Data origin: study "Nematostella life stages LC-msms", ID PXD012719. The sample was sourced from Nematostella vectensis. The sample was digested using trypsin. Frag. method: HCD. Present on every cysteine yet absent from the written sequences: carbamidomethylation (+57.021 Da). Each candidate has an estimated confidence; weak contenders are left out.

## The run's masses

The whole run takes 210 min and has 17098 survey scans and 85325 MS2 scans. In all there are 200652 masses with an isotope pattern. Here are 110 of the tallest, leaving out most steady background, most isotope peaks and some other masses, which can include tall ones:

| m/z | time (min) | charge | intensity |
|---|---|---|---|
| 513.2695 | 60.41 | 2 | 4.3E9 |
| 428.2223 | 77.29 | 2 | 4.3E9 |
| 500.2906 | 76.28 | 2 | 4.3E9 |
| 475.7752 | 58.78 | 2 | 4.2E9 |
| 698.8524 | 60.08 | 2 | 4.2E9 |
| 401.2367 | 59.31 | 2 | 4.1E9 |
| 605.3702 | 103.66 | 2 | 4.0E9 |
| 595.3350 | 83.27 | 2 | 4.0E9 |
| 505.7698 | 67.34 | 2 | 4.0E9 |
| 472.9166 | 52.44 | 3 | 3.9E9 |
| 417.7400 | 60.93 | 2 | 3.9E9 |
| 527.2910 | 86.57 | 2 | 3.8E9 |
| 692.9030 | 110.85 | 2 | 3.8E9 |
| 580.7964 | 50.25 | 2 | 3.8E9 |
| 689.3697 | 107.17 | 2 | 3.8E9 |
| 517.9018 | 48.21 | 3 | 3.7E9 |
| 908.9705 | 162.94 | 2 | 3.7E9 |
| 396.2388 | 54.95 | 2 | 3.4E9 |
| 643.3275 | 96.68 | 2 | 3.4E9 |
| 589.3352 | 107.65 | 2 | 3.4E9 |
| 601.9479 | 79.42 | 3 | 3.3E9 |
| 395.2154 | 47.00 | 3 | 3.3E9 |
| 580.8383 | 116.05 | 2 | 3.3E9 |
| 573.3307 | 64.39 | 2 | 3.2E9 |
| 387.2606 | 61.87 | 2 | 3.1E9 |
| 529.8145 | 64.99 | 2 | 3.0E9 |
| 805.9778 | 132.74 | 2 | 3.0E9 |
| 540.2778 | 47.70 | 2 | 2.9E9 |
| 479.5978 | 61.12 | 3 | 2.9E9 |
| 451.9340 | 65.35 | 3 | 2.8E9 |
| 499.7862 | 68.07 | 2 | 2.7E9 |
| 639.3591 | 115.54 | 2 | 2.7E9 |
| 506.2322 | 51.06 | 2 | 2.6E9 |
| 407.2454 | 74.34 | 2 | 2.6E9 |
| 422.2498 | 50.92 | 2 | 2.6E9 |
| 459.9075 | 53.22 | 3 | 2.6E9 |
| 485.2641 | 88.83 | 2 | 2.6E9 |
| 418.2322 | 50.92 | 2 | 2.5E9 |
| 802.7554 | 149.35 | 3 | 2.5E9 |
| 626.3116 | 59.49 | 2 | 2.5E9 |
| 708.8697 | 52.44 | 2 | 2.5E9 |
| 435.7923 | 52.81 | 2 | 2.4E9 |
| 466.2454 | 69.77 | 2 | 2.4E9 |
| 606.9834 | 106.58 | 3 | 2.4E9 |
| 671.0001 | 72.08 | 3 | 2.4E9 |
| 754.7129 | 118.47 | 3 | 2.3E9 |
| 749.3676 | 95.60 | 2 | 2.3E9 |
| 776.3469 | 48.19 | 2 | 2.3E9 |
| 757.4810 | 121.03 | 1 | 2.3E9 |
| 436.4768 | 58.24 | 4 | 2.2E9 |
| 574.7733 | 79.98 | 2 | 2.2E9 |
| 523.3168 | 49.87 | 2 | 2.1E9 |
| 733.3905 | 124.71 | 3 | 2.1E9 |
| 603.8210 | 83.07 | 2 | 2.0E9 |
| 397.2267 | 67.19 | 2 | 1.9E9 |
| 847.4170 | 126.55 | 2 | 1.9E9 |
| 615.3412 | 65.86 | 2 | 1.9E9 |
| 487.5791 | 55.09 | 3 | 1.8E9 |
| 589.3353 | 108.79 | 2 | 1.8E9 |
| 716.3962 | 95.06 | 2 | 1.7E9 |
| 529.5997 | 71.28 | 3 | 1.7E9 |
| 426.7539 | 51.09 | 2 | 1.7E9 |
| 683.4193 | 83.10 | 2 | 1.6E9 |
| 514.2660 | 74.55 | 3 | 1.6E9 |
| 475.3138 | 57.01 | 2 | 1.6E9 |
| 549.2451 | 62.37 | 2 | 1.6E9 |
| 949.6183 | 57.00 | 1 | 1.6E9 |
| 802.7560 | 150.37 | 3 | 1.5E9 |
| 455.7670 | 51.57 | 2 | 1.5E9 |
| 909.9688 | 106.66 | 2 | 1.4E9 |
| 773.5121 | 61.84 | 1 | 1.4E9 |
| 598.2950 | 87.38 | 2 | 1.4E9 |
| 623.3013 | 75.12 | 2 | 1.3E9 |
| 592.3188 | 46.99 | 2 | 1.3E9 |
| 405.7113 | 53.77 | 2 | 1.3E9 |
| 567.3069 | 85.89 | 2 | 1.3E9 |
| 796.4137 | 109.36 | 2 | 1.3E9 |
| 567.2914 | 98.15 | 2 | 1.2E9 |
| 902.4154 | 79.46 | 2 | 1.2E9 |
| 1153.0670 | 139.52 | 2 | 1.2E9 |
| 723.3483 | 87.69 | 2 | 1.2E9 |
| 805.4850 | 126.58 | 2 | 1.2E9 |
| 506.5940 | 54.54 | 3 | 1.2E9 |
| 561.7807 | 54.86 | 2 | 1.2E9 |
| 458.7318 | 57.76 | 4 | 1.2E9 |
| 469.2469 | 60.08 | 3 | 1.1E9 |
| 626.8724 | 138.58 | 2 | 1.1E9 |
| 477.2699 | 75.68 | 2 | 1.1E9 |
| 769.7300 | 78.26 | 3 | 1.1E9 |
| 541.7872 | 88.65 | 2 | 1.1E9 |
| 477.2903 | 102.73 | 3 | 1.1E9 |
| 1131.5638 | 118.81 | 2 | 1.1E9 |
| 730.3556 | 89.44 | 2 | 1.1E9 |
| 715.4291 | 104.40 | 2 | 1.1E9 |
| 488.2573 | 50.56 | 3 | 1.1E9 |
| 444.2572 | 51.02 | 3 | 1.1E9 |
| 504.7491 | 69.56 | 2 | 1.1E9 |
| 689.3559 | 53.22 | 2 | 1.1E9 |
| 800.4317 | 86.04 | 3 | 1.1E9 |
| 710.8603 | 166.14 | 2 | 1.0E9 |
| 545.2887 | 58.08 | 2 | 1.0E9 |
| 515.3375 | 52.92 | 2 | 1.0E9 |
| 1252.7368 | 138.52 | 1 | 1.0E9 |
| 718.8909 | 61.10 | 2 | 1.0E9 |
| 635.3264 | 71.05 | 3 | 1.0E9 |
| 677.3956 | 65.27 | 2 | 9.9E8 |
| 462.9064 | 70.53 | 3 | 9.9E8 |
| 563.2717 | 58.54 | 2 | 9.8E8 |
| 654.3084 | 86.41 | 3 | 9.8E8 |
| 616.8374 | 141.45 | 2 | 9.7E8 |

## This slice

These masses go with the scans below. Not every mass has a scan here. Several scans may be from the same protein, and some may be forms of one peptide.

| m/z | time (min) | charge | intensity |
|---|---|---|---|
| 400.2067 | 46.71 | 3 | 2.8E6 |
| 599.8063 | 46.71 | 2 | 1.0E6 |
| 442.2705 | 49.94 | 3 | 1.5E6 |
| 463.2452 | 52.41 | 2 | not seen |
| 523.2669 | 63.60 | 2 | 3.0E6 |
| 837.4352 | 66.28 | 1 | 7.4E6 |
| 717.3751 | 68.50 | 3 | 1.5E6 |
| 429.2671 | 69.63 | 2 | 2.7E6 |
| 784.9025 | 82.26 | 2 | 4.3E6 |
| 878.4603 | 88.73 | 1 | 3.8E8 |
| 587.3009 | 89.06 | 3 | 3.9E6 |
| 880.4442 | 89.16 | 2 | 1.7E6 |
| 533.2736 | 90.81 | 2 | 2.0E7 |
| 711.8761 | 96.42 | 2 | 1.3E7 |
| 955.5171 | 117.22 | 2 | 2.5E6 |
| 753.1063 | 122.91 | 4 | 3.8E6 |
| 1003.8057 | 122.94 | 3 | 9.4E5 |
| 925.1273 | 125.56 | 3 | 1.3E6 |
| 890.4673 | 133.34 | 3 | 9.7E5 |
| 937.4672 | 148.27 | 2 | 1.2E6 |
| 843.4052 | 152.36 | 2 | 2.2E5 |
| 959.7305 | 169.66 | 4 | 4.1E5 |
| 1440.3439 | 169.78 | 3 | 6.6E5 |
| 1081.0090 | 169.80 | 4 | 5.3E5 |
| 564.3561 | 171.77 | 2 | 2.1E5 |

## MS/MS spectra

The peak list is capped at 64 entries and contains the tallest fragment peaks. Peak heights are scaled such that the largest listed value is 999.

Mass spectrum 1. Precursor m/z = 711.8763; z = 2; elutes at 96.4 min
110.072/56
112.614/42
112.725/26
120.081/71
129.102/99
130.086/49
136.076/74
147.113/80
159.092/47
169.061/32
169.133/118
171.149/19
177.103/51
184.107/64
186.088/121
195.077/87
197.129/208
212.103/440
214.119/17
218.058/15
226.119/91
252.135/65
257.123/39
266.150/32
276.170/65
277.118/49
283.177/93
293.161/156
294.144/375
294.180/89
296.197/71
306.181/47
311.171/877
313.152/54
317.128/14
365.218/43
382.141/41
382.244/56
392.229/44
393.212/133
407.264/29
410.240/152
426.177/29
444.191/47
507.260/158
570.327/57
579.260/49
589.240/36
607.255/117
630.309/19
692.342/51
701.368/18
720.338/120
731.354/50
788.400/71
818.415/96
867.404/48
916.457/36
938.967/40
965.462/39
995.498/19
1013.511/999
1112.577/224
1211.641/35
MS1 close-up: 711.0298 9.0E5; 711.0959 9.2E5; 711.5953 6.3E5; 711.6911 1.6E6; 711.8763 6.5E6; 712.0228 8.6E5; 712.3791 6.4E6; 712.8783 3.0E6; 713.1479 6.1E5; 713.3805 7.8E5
Proposed peptide: NPVVPQSMYIFK (0.99)
Peak identities:
120.081  imm(F)
129.102  y1-H2O
130.086  y1-NH3
136.076  imm(Y)
147.113  y1
169.133  int(PV-CO)
184.107  a2
195.077  b2-NH3
197.129  int(PV)
212.103  b2
226.119  int(PQ)
276.170  y2-H2O
283.177  a3
293.161  b3-H2O
294.144  b3-NH3
294.180  y2
296.197  int(PVV)
311.171  b3
313.152  int(PQS)
382.141  int(SMY)
382.244  a4
392.229  b4-H2O
393.212  b4-NH3
407.264  y3
410.240  b4
444.191  int(PQSM)
507.260  y8^2
570.327  y4
607.255  int(PQSMY)
701.368  y5
720.338  int(PQSMYI)
788.400  y6
916.457  y7
995.498  y8-H2O
1013.511  y8
1112.577  y9
1211.641  y10

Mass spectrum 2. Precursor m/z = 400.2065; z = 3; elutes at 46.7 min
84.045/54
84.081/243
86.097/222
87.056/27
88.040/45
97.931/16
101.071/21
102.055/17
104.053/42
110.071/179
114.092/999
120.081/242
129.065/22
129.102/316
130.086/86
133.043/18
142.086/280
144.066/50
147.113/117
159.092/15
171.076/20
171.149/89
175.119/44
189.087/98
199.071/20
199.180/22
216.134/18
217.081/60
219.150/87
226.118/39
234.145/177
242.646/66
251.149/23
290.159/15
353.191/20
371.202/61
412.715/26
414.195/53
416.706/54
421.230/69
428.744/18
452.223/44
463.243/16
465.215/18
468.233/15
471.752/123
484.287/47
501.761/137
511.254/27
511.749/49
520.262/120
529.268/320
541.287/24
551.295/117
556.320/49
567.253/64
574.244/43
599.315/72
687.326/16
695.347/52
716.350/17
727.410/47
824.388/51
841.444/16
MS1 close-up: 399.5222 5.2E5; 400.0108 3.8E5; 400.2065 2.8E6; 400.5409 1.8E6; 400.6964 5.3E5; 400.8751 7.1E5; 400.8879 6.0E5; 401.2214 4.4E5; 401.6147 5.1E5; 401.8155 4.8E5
Proposed peptide: [Acetyl]-VDTNKDLHSK (0.99)
Peak identities:
84.081  imm(K-NH3)
86.097  imm(L/I)
87.056  imm(N)
88.040  imm(D)
110.071  imm(H)
114.092  a1
129.102  y1-H2O
130.086  y1-NH3
142.086  b1
147.113  y1
189.087  int(DT-CO)
199.071  int(DT-H2O)
216.134  y2-H2O
217.081  int(DT)
234.145  y2
242.646  y4^2
251.149  int(LH)
353.191  y3-H2O
371.202  y3
412.715  y7-NH3^2
421.230  y7^2
463.243  y8-NH3^2
471.752  y8^2
484.287  y4
520.262  y9-H2O^2
529.268  y9^2
599.315  y5
727.410  y6

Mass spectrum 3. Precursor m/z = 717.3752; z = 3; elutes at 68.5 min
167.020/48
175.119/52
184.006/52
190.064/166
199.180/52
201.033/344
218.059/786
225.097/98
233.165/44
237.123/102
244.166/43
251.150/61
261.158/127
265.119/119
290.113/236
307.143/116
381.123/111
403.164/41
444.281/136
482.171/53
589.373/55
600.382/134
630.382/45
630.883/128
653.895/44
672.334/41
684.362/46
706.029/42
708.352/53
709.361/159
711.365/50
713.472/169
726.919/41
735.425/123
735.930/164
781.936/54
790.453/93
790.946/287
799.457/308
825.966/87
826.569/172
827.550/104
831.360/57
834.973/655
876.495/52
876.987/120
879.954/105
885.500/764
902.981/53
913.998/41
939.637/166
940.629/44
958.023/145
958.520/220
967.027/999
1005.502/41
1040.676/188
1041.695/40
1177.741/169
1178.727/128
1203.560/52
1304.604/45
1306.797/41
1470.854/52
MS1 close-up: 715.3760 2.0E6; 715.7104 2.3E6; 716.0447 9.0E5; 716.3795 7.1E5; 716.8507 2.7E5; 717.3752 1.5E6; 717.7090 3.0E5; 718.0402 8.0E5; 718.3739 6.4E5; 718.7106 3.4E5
Proposed peptide: GCYTAQYEHTILLRPTVK (0.99)
Peak identities:
190.064  a2
218.059  b2
237.123  int(YT-CO)
265.119  int(YT)
381.123  b3
444.281  y4
482.171  b4
589.373  y10^2
600.382  y5
653.895  y11^2
711.365  p-H2O^3
713.472  y6
726.919  y12-NH3^2
735.425  y12^2
735.930  y12^2 13C
790.453  y13-H2O^2
790.946  y13-NH3^2
799.457  y13^2
825.966  y14-H2O^2
834.973  y14^2
876.495  y15-H2O^2
876.987  y15-NH3^2
885.500  y15^2
939.637  y8
958.023  y16-H2O^2
958.520  y16-NH3^2
967.027  y16^2
1040.676  y9
1177.741  y10
1306.797  y11

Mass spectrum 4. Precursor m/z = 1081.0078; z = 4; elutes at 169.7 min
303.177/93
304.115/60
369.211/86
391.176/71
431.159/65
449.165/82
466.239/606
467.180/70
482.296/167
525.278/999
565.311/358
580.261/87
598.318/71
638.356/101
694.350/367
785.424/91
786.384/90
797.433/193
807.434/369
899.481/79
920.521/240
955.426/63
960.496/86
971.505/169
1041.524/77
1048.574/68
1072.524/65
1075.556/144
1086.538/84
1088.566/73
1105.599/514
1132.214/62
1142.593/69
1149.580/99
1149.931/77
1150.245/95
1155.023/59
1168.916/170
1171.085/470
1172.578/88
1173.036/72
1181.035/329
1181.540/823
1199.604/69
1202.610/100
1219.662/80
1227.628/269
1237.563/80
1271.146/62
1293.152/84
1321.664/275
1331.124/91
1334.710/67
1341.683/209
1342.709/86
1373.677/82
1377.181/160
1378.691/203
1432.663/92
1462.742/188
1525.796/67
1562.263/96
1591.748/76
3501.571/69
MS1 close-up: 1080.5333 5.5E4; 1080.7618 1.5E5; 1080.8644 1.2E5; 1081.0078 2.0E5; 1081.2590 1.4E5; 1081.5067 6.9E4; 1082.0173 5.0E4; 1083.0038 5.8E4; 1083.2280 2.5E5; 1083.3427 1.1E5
Proposed peptide: DSTYLYTEPISAIGFWIPLEDCTTENGCLWFIPGSHK isolated at M+3 (0.80); else DSTYLYTEPISAIGFWIPLEDCTTEN[Deamidated]GCLWFIPGSHK isolated at M+2 (0.10)
The 1 Da shift has two readings: isotope or deamidation.
Peak identities (first sequence):
304.115  b3
369.211  int(PISA)
391.176  int(GFW)
449.165  b4-H2O
467.180  b4
482.296  int(PISAI)
525.278  y5
580.261  b5
638.356  y6
785.424  y7
955.426  y24^3
971.505  y8
1181.035  y20^2
1181.540  y20^2 13C
1237.563  y21^2
1432.663  y24^2

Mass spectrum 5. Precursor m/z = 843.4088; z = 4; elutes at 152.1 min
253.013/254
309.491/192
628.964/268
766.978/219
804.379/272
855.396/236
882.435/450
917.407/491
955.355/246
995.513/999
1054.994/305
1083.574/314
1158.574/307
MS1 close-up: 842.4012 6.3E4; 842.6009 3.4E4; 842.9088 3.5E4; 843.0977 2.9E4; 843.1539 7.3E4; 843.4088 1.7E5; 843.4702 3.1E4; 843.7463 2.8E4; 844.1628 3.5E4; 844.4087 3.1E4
Proposed peptide: RFQQDDAHIFCTADQIGQEIISCLDFLK isolated at M+2 (0.60); else something else (0.40)
Peak identities:
882.435  y7
917.407  b15^2
995.513  y8

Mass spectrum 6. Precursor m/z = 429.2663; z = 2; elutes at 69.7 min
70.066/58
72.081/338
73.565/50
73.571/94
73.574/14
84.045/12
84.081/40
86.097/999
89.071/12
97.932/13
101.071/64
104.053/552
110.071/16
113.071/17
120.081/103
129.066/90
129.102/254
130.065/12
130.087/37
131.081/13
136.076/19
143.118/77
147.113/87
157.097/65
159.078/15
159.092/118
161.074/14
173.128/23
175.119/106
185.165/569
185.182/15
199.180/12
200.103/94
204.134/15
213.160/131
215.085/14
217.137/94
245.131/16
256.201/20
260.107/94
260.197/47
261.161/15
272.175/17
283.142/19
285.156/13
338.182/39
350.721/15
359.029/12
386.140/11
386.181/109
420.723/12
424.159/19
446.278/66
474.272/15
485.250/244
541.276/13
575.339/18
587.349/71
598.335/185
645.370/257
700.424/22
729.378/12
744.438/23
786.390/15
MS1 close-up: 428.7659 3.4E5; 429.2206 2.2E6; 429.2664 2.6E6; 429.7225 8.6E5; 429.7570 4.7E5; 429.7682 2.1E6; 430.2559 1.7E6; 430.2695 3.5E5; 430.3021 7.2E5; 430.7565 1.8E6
Proposed peptide: LVAQWIK (0.95)
Peak identities:
72.081  imm(V)
84.045  imm(Q-NH3)
84.081  imm(K-NH3)
86.097  imm(L/I)
101.071  imm(Q)
129.102  y1-H2O
130.087  y1-NH3
147.113  y1
159.092  imm(W)
185.165  a2
200.103  int(AQ)
213.160  b2
256.201  a3
260.197  y2
386.181  int(AQW)
446.278  y3
485.250  int(VAQW)
598.335  b5
645.370  y5
744.438  y6

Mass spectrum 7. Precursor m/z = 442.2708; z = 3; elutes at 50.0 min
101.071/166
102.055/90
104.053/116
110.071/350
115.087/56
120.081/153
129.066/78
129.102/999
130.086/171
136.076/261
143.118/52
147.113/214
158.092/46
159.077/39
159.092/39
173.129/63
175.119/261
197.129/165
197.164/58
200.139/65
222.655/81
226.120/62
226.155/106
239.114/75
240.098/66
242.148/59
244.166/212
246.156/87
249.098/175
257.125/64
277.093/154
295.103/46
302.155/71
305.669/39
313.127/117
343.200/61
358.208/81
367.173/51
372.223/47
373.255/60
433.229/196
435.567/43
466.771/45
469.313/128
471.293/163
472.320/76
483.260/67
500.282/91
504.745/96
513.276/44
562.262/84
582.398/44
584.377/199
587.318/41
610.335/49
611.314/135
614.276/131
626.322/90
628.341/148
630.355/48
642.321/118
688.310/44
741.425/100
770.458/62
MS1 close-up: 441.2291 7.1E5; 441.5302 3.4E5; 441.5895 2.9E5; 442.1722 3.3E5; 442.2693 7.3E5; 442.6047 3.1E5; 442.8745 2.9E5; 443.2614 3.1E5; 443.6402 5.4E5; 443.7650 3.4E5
Proposed peptide: KTQLLLQQQPK (0.99)
Peak identities:
101.071  imm(Q)
129.102  y1-H2O
130.086  y1-NH3
147.113  y1
226.155  y2-H2O
244.166  y2
343.200  int(TQL)
358.208  b3
372.223  y3
471.293  b4
483.260  y4-NH3
500.282  y4
584.377  b5
611.314  y5-NH3
628.341  y5
741.425  y6

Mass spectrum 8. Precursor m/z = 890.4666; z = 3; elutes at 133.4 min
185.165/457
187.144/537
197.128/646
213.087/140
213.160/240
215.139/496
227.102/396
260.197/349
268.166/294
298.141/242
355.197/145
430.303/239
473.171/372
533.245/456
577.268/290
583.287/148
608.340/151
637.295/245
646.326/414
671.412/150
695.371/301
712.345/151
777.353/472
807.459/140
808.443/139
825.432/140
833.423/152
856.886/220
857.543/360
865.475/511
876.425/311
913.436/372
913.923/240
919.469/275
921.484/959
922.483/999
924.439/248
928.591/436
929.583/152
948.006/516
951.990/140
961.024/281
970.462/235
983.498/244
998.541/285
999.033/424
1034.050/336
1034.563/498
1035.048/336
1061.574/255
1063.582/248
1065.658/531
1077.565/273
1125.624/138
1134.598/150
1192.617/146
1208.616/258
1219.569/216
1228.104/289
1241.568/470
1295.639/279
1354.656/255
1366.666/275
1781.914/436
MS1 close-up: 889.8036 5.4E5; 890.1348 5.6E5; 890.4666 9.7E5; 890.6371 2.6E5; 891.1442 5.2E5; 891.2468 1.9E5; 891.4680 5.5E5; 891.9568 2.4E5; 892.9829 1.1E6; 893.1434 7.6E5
Proposed peptide: LTAGGNSATLPEMDMIHATAALAAVIK isolated at M+2 (0.98)
Peak identities:
187.144  a2
197.128  b2-H2O
215.139  b2
260.197  y2
268.166  b3-H2O
430.303  y4
473.171  int(PEMD)
583.287  b7-H2O
857.543  y9
928.591  y10
948.006  y18^2
983.498  b11
998.541  y19^2
1034.050  y20^2
1065.658  y11
1077.565  y21^2
1134.598  y22^2
1781.914  y17

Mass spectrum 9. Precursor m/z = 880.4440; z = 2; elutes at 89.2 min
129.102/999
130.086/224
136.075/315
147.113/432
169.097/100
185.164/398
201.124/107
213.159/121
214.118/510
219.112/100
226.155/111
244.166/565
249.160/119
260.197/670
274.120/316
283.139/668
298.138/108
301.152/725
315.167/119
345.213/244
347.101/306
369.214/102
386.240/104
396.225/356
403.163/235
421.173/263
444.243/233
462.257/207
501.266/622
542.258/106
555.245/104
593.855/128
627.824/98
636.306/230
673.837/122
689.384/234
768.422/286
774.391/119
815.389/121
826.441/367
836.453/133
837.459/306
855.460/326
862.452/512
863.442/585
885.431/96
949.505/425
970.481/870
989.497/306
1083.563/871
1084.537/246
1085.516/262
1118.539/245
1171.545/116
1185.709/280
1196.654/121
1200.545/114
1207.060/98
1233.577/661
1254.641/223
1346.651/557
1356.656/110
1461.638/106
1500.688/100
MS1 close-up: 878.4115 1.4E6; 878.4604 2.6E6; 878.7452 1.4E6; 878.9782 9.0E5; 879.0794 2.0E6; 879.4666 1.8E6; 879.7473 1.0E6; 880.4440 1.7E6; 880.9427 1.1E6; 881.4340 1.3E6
Proposed peptide: VNSIIDEYHNISDLK (0.99)
Peak identities:
129.102  y1-H2O
130.086  y1-NH3
136.075  imm(Y)
147.113  y1
214.118  b2
260.197  y2
283.139  b3-H2O
301.152  b3
315.167  int(NSI)
396.225  b4-H2O
444.243  y4-H2O
462.257  y4
673.837  y11^2
689.384  y6
826.441  y7
989.497  y8
1118.539  y9
1233.577  y10
1346.651  y11
1500.688  b13

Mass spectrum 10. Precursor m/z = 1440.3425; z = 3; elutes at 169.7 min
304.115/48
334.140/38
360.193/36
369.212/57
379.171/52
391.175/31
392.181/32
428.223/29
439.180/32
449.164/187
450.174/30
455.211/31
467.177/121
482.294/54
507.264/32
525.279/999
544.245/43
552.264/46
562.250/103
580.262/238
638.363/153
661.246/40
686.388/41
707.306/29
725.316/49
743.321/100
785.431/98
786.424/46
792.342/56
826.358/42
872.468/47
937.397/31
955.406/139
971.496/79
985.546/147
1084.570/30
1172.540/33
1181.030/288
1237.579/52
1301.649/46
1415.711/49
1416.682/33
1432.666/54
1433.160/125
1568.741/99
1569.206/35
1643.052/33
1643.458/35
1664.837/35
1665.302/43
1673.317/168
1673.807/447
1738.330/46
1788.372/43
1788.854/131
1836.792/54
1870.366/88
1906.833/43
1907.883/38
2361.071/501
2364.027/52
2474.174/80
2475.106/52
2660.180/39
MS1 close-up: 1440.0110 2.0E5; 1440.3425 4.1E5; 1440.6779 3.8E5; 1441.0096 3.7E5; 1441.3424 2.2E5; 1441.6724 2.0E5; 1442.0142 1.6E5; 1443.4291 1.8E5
Proposed peptide: DSTYLYTEPISAIGFWIPLEDCTTENGCLWFIPGSHK isolated at M+1 (0.90)
Peak identities:
304.115  b3
369.212  int(PISA)
379.171  int(PGSH)
391.175  int(GFW)
428.223  y4
439.180  a4
449.164  b4-H2O
455.211  int(PLED)
467.177  b4
507.264  y5-H2O
525.279  y5
552.264  a5
562.250  b5-H2O
580.262  b5
638.363  y6
725.316  b6-H2O
743.321  b6
785.431  y7
826.358  b7-H2O
955.406  b8-H2O
971.496  y8
1172.540  y20-NH3^2
1181.030  y20^2
1237.579  y21^2
1301.649  y11
1415.711  y12
1432.666  y24^2
1433.160  y24^2 13C
1673.317  y29^2
1673.807  y29^2 13C
1788.372  y31^2
1906.833  y16
2361.071  y20
2474.174  y21
2660.180  y22

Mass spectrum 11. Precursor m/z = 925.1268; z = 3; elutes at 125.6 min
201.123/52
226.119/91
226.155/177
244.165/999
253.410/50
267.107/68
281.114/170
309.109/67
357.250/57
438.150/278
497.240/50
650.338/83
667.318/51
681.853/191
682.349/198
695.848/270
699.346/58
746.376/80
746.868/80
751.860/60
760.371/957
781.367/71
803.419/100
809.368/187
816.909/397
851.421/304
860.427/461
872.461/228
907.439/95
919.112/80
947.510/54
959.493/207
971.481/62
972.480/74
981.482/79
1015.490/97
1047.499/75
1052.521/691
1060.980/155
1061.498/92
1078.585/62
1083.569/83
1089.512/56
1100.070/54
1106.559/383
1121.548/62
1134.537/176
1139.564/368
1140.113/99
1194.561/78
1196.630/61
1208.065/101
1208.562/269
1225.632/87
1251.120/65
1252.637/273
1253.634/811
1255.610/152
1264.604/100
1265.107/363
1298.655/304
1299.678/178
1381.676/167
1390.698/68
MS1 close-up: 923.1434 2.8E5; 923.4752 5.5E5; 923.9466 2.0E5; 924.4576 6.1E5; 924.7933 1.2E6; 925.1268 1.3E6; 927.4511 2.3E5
Proposed peptide: IGRDQELFFFHELSPGSCFFLPK isolated at M+2 (0.99)
Peak identities:
201.123  int(LS)
226.155  y2-H2O
244.165  y2
267.107  int(HE)
357.250  y3
695.848  b11^2
699.346  b6
751.860  b12-NH3^2
760.371  b12^2
816.909  b13^2
851.421  b14-H2O^2
860.427  b14^2
959.493  b8
971.481  y16-H2O^2
1052.521  y9
1106.559  b9
1121.548  y10-H2O
1134.537  b19^2
1139.564  y10
1208.065  b20^2
1208.562  b20^2 13C
1225.632  a10
1252.637  y11
1253.634  b10
1255.610  b21-H2O^2
1264.604  b21^2
1265.107  b21^2 13C
1381.676  y12
1390.698  b11

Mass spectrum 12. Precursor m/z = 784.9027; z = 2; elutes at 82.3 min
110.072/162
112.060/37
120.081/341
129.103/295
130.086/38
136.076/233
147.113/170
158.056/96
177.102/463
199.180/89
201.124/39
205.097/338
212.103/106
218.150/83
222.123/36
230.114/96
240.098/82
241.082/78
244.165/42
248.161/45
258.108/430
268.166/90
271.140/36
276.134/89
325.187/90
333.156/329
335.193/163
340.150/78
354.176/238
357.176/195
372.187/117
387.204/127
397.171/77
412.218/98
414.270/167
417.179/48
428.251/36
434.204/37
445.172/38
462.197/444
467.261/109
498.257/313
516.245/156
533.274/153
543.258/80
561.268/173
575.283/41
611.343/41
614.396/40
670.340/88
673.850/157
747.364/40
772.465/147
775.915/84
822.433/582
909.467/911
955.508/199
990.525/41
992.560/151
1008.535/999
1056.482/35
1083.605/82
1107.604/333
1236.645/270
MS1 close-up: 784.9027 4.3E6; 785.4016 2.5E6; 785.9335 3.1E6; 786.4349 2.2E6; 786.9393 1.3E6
Proposed peptide: GFQEVVSPNIYSTK (0.99)
Peak identities:
120.081  imm(F)
129.103  y1-H2O
130.086  y1-NH3
136.076  imm(Y)
147.113  y1
177.102  a2
205.097  b2
212.103  int(PN)
230.114  int(QE-CO)
240.098  int(QE-H2O)
248.161  y2
258.108  int(QE)
276.134  int(FQ)
325.187  int(PNI)
333.156  b3
335.193  y3
357.176  int(QEV)
412.218  int(SPNI)
434.204  a4
445.172  b4-NH3
462.197  b4
498.257  y4
533.274  a5
543.258  b5-H2O
561.268  b5
575.283  int(PNIYS)
611.343  y5
673.850  y12-H2O^2
747.364  b7
822.433  y7
909.467  y8
990.525  y9-H2O
1008.535  y9
1107.604  y10
1236.645  y11

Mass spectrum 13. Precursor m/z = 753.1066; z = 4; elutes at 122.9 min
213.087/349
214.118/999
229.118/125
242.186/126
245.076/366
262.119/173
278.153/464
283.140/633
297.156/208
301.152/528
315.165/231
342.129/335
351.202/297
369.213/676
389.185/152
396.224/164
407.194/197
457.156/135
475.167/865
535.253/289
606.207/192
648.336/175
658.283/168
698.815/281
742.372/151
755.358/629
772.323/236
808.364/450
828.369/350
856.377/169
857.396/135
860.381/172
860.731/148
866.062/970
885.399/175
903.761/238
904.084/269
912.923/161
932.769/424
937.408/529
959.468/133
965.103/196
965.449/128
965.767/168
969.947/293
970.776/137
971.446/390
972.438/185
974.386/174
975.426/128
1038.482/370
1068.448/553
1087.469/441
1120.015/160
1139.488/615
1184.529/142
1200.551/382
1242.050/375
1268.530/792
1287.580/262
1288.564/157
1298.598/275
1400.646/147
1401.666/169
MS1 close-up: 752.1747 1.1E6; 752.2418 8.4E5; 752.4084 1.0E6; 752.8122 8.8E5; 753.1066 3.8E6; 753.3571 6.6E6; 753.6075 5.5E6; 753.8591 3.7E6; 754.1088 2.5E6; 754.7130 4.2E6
Against scan 9, the neutral mass is about 1249.52 Da heavier. Recurring here: that scan's b2 and b3. Moved by the same mass, divided by the ion's charge: that scan's y11^2 to 1298.598 (y21^2 here).
Proposed peptide: VNSIIDEYHNISDLKEAMECIQEMK (0.99)
Peak identities:
214.118  b2
229.118  int(ID)
242.186  int(LK)
245.076  int(DE)
278.153  y2
283.140  b3-H2O
297.156  int(NSI-H2O)
301.152  b3
315.165  int(NSI)
389.185  y3-H2O
396.224  b4-H2O
407.194  y3
535.253  y4
648.336  y5
698.815  y11^2
755.358  y12^2
808.364  y6
828.369  y20^3
856.377  y14^2
866.062  y21^3
903.761  y22^3
912.923  y15^2
932.769  y23^3
937.408  y7
969.947  y16^2
970.776  y24^3
1038.482  y17^2
1068.448  y8
1120.015  y18^2
1139.488  y9
1184.529  y19^2
1242.050  y20^2
1268.530  y10
1298.598  y21^2

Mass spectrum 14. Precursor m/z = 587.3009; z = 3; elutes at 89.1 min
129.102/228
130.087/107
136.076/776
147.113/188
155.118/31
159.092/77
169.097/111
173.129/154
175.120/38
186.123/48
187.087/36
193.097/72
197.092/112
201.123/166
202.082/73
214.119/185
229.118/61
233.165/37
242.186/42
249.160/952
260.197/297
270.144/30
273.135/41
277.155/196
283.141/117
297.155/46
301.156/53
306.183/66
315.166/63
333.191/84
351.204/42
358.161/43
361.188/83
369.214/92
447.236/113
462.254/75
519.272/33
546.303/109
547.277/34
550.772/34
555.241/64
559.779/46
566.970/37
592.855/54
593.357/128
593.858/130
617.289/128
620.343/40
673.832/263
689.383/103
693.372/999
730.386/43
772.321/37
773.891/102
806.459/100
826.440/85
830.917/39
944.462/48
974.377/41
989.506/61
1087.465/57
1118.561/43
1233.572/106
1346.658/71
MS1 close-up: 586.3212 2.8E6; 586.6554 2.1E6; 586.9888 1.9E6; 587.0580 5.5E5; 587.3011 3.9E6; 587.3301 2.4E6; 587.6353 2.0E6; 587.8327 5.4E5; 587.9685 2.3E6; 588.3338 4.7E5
Same neutral mass as scan 9, in a different charge state and at about the same time. The peaks in common include that scan's y4, y6, y7, y8, y9, y10, y11 and y11^2.
Proposed peptide: VNSIIDEYHNISDLK (0.99)
Peak identities:
129.102  y1-H2O
130.087  y1-NH3
136.076  imm(Y)
147.113  y1
186.123  a2
197.092  b2-NH3
214.119  b2
242.186  y2-H2O
260.197  y2
283.141  b3-H2O
297.155  int(NSI-H2O)
301.156  b3
315.166  int(NSI)
358.161  int(IDE)
462.254  y4
550.772  y9-H2O^2
559.779  y9^2
617.289  y10^2
673.832  y11^2
689.383  y6
773.891  y13^2
826.440  y7
830.917  y14^2
989.506  y8
1118.561  y9
1233.572  y10
1346.658  y11

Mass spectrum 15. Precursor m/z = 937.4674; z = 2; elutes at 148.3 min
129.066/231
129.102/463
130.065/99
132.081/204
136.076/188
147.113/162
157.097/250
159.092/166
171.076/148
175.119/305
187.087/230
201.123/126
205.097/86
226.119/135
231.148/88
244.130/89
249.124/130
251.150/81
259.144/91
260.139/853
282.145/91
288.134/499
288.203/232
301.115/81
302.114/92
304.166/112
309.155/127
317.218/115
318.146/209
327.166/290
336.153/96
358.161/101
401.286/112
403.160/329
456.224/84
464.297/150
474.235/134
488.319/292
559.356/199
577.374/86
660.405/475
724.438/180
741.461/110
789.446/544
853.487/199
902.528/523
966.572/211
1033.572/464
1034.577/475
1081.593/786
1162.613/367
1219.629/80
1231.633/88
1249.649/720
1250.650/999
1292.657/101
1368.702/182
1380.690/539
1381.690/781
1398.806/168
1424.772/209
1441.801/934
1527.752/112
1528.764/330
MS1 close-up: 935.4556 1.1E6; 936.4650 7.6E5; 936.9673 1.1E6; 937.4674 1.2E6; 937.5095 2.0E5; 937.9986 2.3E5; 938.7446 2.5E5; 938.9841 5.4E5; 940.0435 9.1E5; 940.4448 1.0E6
Proposed peptide: GVSTFMSEMLETASILR isolated at M+2 (0.99)
Peak identities:
129.102  a2
157.097  b2
175.119  y1
226.119  b3-H2O
244.130  b3
288.203  y2
318.146  int(STF-H2O)
327.166  b4-H2O
336.153  int(STF)
401.286  y3
474.235  b5-H2O
488.319  y4
559.356  y5
660.405  y6
789.446  y7
902.528  y8
1033.572  y9
1034.577  y9 13C
1162.613  y10
1231.633  y11-H2O
1249.649  y11
1250.650  y11 13C
1380.690  y12
1381.690  y12 13C
1527.752  y13
1528.764  y13 13C

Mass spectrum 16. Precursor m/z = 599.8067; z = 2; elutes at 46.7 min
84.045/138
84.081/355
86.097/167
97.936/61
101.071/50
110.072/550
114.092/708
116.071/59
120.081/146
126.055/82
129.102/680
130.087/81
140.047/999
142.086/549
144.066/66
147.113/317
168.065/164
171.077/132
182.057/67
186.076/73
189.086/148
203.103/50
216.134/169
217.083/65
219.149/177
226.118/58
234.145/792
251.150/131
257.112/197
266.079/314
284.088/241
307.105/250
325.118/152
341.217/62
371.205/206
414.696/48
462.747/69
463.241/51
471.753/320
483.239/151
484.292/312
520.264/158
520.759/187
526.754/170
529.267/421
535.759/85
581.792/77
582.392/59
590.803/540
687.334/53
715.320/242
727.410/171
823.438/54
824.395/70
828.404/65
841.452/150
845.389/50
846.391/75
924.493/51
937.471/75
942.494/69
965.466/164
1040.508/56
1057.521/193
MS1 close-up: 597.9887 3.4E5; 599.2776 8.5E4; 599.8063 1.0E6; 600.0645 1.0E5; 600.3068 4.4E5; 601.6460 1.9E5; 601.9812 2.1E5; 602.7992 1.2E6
Same neutral mass as scan 2, in a different charge state and at about the same time. Recurring here: that scan's b1, y1, y2, y3, y4, y6, y8^2 and y9^2.
Proposed peptide: [Acetyl]-VDTNKDLHSK (0.99)
Peak identities:
84.081  imm(K-NH3)
86.097  imm(L/I)
110.072  imm(H)
114.092  a1
129.102  y1-H2O
130.087  y1-NH3
142.086  b1
147.113  y1
189.086  int(DT-CO)
216.134  y2-H2O
217.083  int(DT)
234.145  y2
251.150  int(LH)
257.112  b2
371.205  y3
462.747  y8-H2O^2
463.241  y8-NH3^2
471.753  y8^2
483.239  b8^2
484.292  y4
520.264  y9-H2O^2
520.759  y9-NH3^2
526.754  b9^2
529.267  y9^2
590.803  p-H2O^2
687.334  a6
715.320  b6
727.410  y6
823.438  y7-H2O
828.404  b7
841.452  y7
924.493  y8-H2O
937.471  a8
942.494  y8
965.466  b8
1040.508  y9-NH3
1057.521  y9

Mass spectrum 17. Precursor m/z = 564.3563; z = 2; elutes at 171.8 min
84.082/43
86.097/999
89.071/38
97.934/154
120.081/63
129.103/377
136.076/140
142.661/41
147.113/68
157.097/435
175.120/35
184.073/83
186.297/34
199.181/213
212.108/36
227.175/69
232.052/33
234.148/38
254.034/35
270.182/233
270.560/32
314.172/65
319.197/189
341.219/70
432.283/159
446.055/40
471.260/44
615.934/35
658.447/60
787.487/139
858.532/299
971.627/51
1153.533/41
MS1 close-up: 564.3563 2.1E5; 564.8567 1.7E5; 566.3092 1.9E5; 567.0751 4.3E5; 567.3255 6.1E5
Proposed peptide: [Carbamyl]-LIAELLLTAK (0.90)
Peak identities:
84.082  imm(K-NH3)
86.097  imm(L/I)
129.103  a1
147.113  y1
157.097  b1
199.181  int(LL-CO)
227.175  int(LL)
270.182  b2
314.172  int(IAE)
319.197  y3
341.219  b3
432.283  y4
658.447  y6
787.487  y7
858.532  y8
971.627  y9

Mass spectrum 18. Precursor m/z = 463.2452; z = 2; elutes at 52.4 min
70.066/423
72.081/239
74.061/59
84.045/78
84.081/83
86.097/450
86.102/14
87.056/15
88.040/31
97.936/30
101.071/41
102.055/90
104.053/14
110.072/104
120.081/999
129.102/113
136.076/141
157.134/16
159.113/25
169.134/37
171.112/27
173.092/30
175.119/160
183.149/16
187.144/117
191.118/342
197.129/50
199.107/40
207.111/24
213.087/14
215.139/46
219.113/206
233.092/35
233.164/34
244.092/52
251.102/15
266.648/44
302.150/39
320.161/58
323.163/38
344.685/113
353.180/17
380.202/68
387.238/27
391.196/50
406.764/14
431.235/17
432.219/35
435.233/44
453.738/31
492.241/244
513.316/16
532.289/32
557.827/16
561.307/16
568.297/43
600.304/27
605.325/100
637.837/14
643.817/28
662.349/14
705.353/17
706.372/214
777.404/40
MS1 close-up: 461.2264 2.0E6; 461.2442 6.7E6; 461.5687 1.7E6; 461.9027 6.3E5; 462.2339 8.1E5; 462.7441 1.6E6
Proposed peptide: FATLTSER isolated at M+1 (0.99)
Peak identities:
74.061  imm(T)
84.045  imm(E-H2O)
86.097  imm(L/I)
102.055  imm(E)
120.081  imm(F)
173.092  int(AT)
175.119  y1
187.144  int(TL-CO)
191.118  a2
197.129  int(TL-H2O)
215.139  int(TL)
219.113  b2
302.150  b3-H2O
320.161  b3
344.685  y6-H2O^2
380.202  y7-H2O^2
391.196  y3
453.738  p-H2O^2
492.241  y4
605.325  y5
706.372  y6
777.404  y7

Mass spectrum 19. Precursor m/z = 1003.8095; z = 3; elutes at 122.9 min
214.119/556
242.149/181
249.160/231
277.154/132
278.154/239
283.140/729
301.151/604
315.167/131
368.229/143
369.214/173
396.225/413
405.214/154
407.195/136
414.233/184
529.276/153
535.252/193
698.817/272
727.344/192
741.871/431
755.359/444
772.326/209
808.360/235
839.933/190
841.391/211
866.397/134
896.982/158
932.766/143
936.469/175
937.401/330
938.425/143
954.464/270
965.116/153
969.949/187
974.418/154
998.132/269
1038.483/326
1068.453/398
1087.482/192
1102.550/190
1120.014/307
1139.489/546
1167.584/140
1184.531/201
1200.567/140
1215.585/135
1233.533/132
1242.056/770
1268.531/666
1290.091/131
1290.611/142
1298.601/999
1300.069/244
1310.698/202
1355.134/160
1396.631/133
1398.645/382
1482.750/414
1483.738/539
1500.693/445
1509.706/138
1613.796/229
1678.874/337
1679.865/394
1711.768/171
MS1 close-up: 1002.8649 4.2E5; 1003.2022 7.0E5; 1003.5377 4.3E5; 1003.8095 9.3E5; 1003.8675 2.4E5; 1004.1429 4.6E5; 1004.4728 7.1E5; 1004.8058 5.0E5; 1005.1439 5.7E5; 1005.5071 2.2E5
Same neutral mass as scan 13, in a different charge state and at about the same time. Recurring here: that scan's y12^2, y16^2, y17^2, y18^2, y19^2, y20^2, y21^2 and y23^3.
Proposed peptide: VNSIIDEYHNISDLKEAMECIQEMK (0.99)
Peak identities:
214.119  b2
242.149  int(IQ)
278.154  y2
283.140  b3-H2O
301.151  b3
315.167  int(NSI)
396.225  b4-H2O
407.195  y3
414.233  b4
535.252  y4
698.817  y11^2
755.359  y12^2
808.360  y6
932.766  y23^3
937.401  y7
969.949  y16^2
998.132  p-NH3^3
1038.483  y17^2
1068.453  y8
1120.014  y18^2
1139.489  y9
1184.531  y19^2
1233.533  y20-NH3^2
1242.056  y20^2
1268.531  y10
1290.091  y21-NH3^2
1298.601  y21^2
1355.134  y22^2
1396.631  y11
1398.645  y23^2
1500.693  b13
1509.706  y12
1613.796  b14
1711.768  y14

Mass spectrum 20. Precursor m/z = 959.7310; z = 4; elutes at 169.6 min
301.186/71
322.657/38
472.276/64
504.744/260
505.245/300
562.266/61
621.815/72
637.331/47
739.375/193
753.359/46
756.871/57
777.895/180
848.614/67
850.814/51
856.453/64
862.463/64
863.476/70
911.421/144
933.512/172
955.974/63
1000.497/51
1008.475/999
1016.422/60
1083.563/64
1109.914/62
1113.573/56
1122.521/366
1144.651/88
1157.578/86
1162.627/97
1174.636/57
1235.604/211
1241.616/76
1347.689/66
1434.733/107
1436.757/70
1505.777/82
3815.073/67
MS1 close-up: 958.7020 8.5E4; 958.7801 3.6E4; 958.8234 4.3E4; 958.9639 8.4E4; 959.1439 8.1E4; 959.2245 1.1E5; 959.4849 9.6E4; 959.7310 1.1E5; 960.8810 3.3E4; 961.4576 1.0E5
Proposed peptide: IELWNQAEKELEAALN[Deamidated]GFGQAWVLNPGDGAFYGPK isolated at M+2 (0.75); else IELWNQAEKELEAALNGFGQAWVLNPGDGAFYGPK isolated at M+3 (0.15)
The 1 Da shift has two readings: isotope or deamidation.
Peak identities (first sequence):
301.186  y3
504.744  y10^2
505.245  y10^2 13C
739.375  y7
777.895  b13^2
911.421  y9
955.974  b17^2
1008.475  y10
1122.521  y11
1157.578  b21^2
1235.604  y12
1241.616  b10
1347.689  b24-H2O^2

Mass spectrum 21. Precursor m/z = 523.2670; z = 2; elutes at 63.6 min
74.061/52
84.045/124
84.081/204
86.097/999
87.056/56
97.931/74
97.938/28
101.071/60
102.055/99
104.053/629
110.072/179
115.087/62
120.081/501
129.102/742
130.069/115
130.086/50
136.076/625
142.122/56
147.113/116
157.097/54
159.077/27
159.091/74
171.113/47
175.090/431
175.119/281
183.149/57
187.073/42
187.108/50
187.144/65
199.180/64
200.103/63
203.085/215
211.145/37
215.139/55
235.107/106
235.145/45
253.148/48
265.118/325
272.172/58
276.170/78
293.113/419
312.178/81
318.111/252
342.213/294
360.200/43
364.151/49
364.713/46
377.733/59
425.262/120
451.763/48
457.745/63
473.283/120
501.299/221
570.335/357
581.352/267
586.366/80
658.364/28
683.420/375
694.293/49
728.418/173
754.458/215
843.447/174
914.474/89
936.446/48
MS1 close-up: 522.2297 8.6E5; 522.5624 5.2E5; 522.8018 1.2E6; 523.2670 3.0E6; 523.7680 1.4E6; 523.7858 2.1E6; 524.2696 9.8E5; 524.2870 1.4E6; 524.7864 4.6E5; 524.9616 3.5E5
Proposed peptide: MADFGVLHR (0.99)
Peak identities:
86.097  imm(L/I)
104.053  imm(M)
110.072  imm(H)
120.081  imm(F)
129.102  int(GV-CO)
157.097  int(GV)
159.077  int(AD-CO)
175.090  a2
175.119  y1
187.073  int(AD)
203.085  b2
312.178  y2
318.111  b3
364.713  y6^2
425.262  y3
457.745  y8^2
581.352  y5
728.418  y6
843.447  y7
914.474  y8

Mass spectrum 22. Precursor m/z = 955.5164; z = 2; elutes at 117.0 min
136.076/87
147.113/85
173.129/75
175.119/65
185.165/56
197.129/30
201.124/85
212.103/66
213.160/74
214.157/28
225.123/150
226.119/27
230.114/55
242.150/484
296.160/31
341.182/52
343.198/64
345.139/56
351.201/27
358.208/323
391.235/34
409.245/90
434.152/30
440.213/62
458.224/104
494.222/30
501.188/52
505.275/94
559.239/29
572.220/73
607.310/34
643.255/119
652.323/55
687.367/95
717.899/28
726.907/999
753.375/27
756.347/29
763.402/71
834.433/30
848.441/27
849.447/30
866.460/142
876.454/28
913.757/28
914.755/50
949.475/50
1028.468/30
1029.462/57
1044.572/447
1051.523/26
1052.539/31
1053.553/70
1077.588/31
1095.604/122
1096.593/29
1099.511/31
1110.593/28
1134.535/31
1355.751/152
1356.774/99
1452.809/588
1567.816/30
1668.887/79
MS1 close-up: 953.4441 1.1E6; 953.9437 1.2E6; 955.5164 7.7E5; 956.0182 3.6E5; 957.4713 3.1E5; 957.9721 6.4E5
Proposed peptide: IQTDPPTIPISELFPNK (0.99)
Peak identities:
147.113  y1
173.129  int(IS-CO)
201.124  int(IS)
212.103  int(PN)
214.157  a2
225.123  b2-NH3
230.114  int(QT)
242.150  b2
296.160  int(PPT)
341.182  y3-NH3
343.198  b3
345.139  int(QTD)
358.208  y3
409.245  int(PPTI)
440.213  b4-H2O
458.224  b4
505.275  y4
652.323  b6
687.367  int(PISELF)
717.899  y13-H2O^2
726.907  y13^2
753.375  b7
834.433  y7
848.441  b8-H2O
849.447  b8-H2O 13C
866.460  b8
1044.572  y9
1355.751  y12
1452.809  y13
1668.887  y15

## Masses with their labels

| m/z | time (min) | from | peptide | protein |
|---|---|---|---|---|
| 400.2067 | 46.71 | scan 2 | [Acetyl]-VDTNKDLHSK | Phytanoyl-CoA dioxygenase (A7S038) |
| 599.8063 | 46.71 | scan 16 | [Acetyl]-VDTNKDLHSK | Phytanoyl-CoA dioxygenase (A7S038) |
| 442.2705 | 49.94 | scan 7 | KTQLLLQQQPK | Eukaryotic translation initiation factor 4 gamma 2 (A7ST03) |
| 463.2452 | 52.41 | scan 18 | FATLTSER isolated at M+1 | threonine--tRNA ligase (A7SYN6) |
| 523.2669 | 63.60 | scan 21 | MADFGVLHR | threonine--tRNA ligase (A7SYN6) |
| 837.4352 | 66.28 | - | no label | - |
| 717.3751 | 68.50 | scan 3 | GCYTAQYEHTILLRPTVK | Methionine aminopeptidase 2 (A7RT23) |
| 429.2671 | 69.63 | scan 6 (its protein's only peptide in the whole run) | LVAQWIK | DNA mismatch repair protein MSH2 (A7SD83) (rests on one peptide) |
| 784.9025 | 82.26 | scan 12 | GFQEVVSPNIYSTK | threonine--tRNA ligase (A7SYN6) |
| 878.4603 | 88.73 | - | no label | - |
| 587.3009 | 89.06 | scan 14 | VNSIIDEYHNISDLK | Eukaryotic translation initiation factor 4 gamma 2 (A7ST03) |
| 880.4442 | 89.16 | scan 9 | VNSIIDEYHNISDLK | Eukaryotic translation initiation factor 4 gamma 2 (A7ST03) |
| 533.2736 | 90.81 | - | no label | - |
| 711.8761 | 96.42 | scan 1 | NPVVPQSMYIFK | Phytanoyl-CoA dioxygenase (A7S038) |
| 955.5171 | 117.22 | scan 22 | IQTDPPTIPISELFPNK | Methionine aminopeptidase 2 (A7RT23) |
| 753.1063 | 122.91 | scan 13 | VNSIIDEYHNISDLKEAMECIQEMK | Eukaryotic translation initiation factor 4 gamma 2 (A7ST03) |
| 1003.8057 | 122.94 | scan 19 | VNSIIDEYHNISDLKEAMECIQEMK | Eukaryotic translation initiation factor 4 gamma 2 (A7ST03) |
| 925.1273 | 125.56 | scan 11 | IGRDQELFFFHELSPGSCFFLPK isolated at M+2 | threonine--tRNA ligase (A7SYN6) |
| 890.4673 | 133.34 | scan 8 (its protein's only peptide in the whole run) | LTAGGNSATLPEMDMIHATAALAAVIK isolated at M+2 | DNA mismatch repair protein MSH2 (A7SD83) (rests on one peptide) |
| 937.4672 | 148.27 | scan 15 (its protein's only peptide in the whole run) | GVSTFMSEMLETASILR isolated at M+2 | DNA mismatch repair protein MSH2 (A7SD83) (rests on one peptide) |
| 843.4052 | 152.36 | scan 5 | RFQQDDAHIFCTADQIGQEIISCLDFLK isolated at M+2 (uncertain) | threonine--tRNA ligase (A7SYN6), if the peptide is right |
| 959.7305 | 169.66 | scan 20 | IELWNQAEKELEAALN[Deamidated]GFGQAWVLNPGDGAFYGPK isolated at M+2 (uncertain) | threonine--tRNA ligase (A7SYN6) |
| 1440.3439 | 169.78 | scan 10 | DSTYLYTEPISAIGFWIPLEDCTTENGCLWFIPGSHK isolated at M+1 | Phytanoyl-CoA dioxygenase (A7S038) |
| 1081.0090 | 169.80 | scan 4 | DSTYLYTEPISAIGFWIPLEDCTTENGCLWFIPGSHK isolated at M+3 (uncertain) | Phytanoyl-CoA dioxygenase (A7S038) |
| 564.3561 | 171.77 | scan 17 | [Carbamyl]-LIAELLLTAK | Eukaryotic translation initiation factor 4 gamma 2 (A7ST03) |

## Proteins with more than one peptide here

- Scans 1, 2, 4, 10 and 16: 3 peptides of Phytanoyl-CoA dioxygenase (NEMVEDRAFT_v1g164778, A7S038). These scans cover residues 2-11, 130-141 and 154-190 of its 275 residues.
- Scans 3 and 22: 2 peptides of Methionine aminopeptidase 2 (NEMVEDRAFT_v1g181577, A7RT23). These scans cover residues 53-69 and 389-406 of its 415 residues.
- Scans 6, 8 and 15: 3 peptides of DNA mismatch repair protein MSH2 (NEMVEDRAFT_v1g188431, A7SD83). These scans cover residues 107-133, 199-205 and 579-595 of its 792 residues.
- Scans 7, 9, 13, 14, 17 and 19: 4 peptides of Eukaryotic translation initiation factor 4 gamma 2 (NEMVEDRAFT_v1g130495, A7ST03). These scans cover residues 255-265, 466-490 and 595-604 of its 821 residues.
- Scans 11, 12, 18, 20 and 21: 5 peptides of threonine--tRNA ligase (NEMVEDRAFT_v1g219591, A7SYN6). These scans cover residues 162-184, 204-217, 270-278, 345-379 and 544-551 of its 559 residues. Scan 5 may belong here too.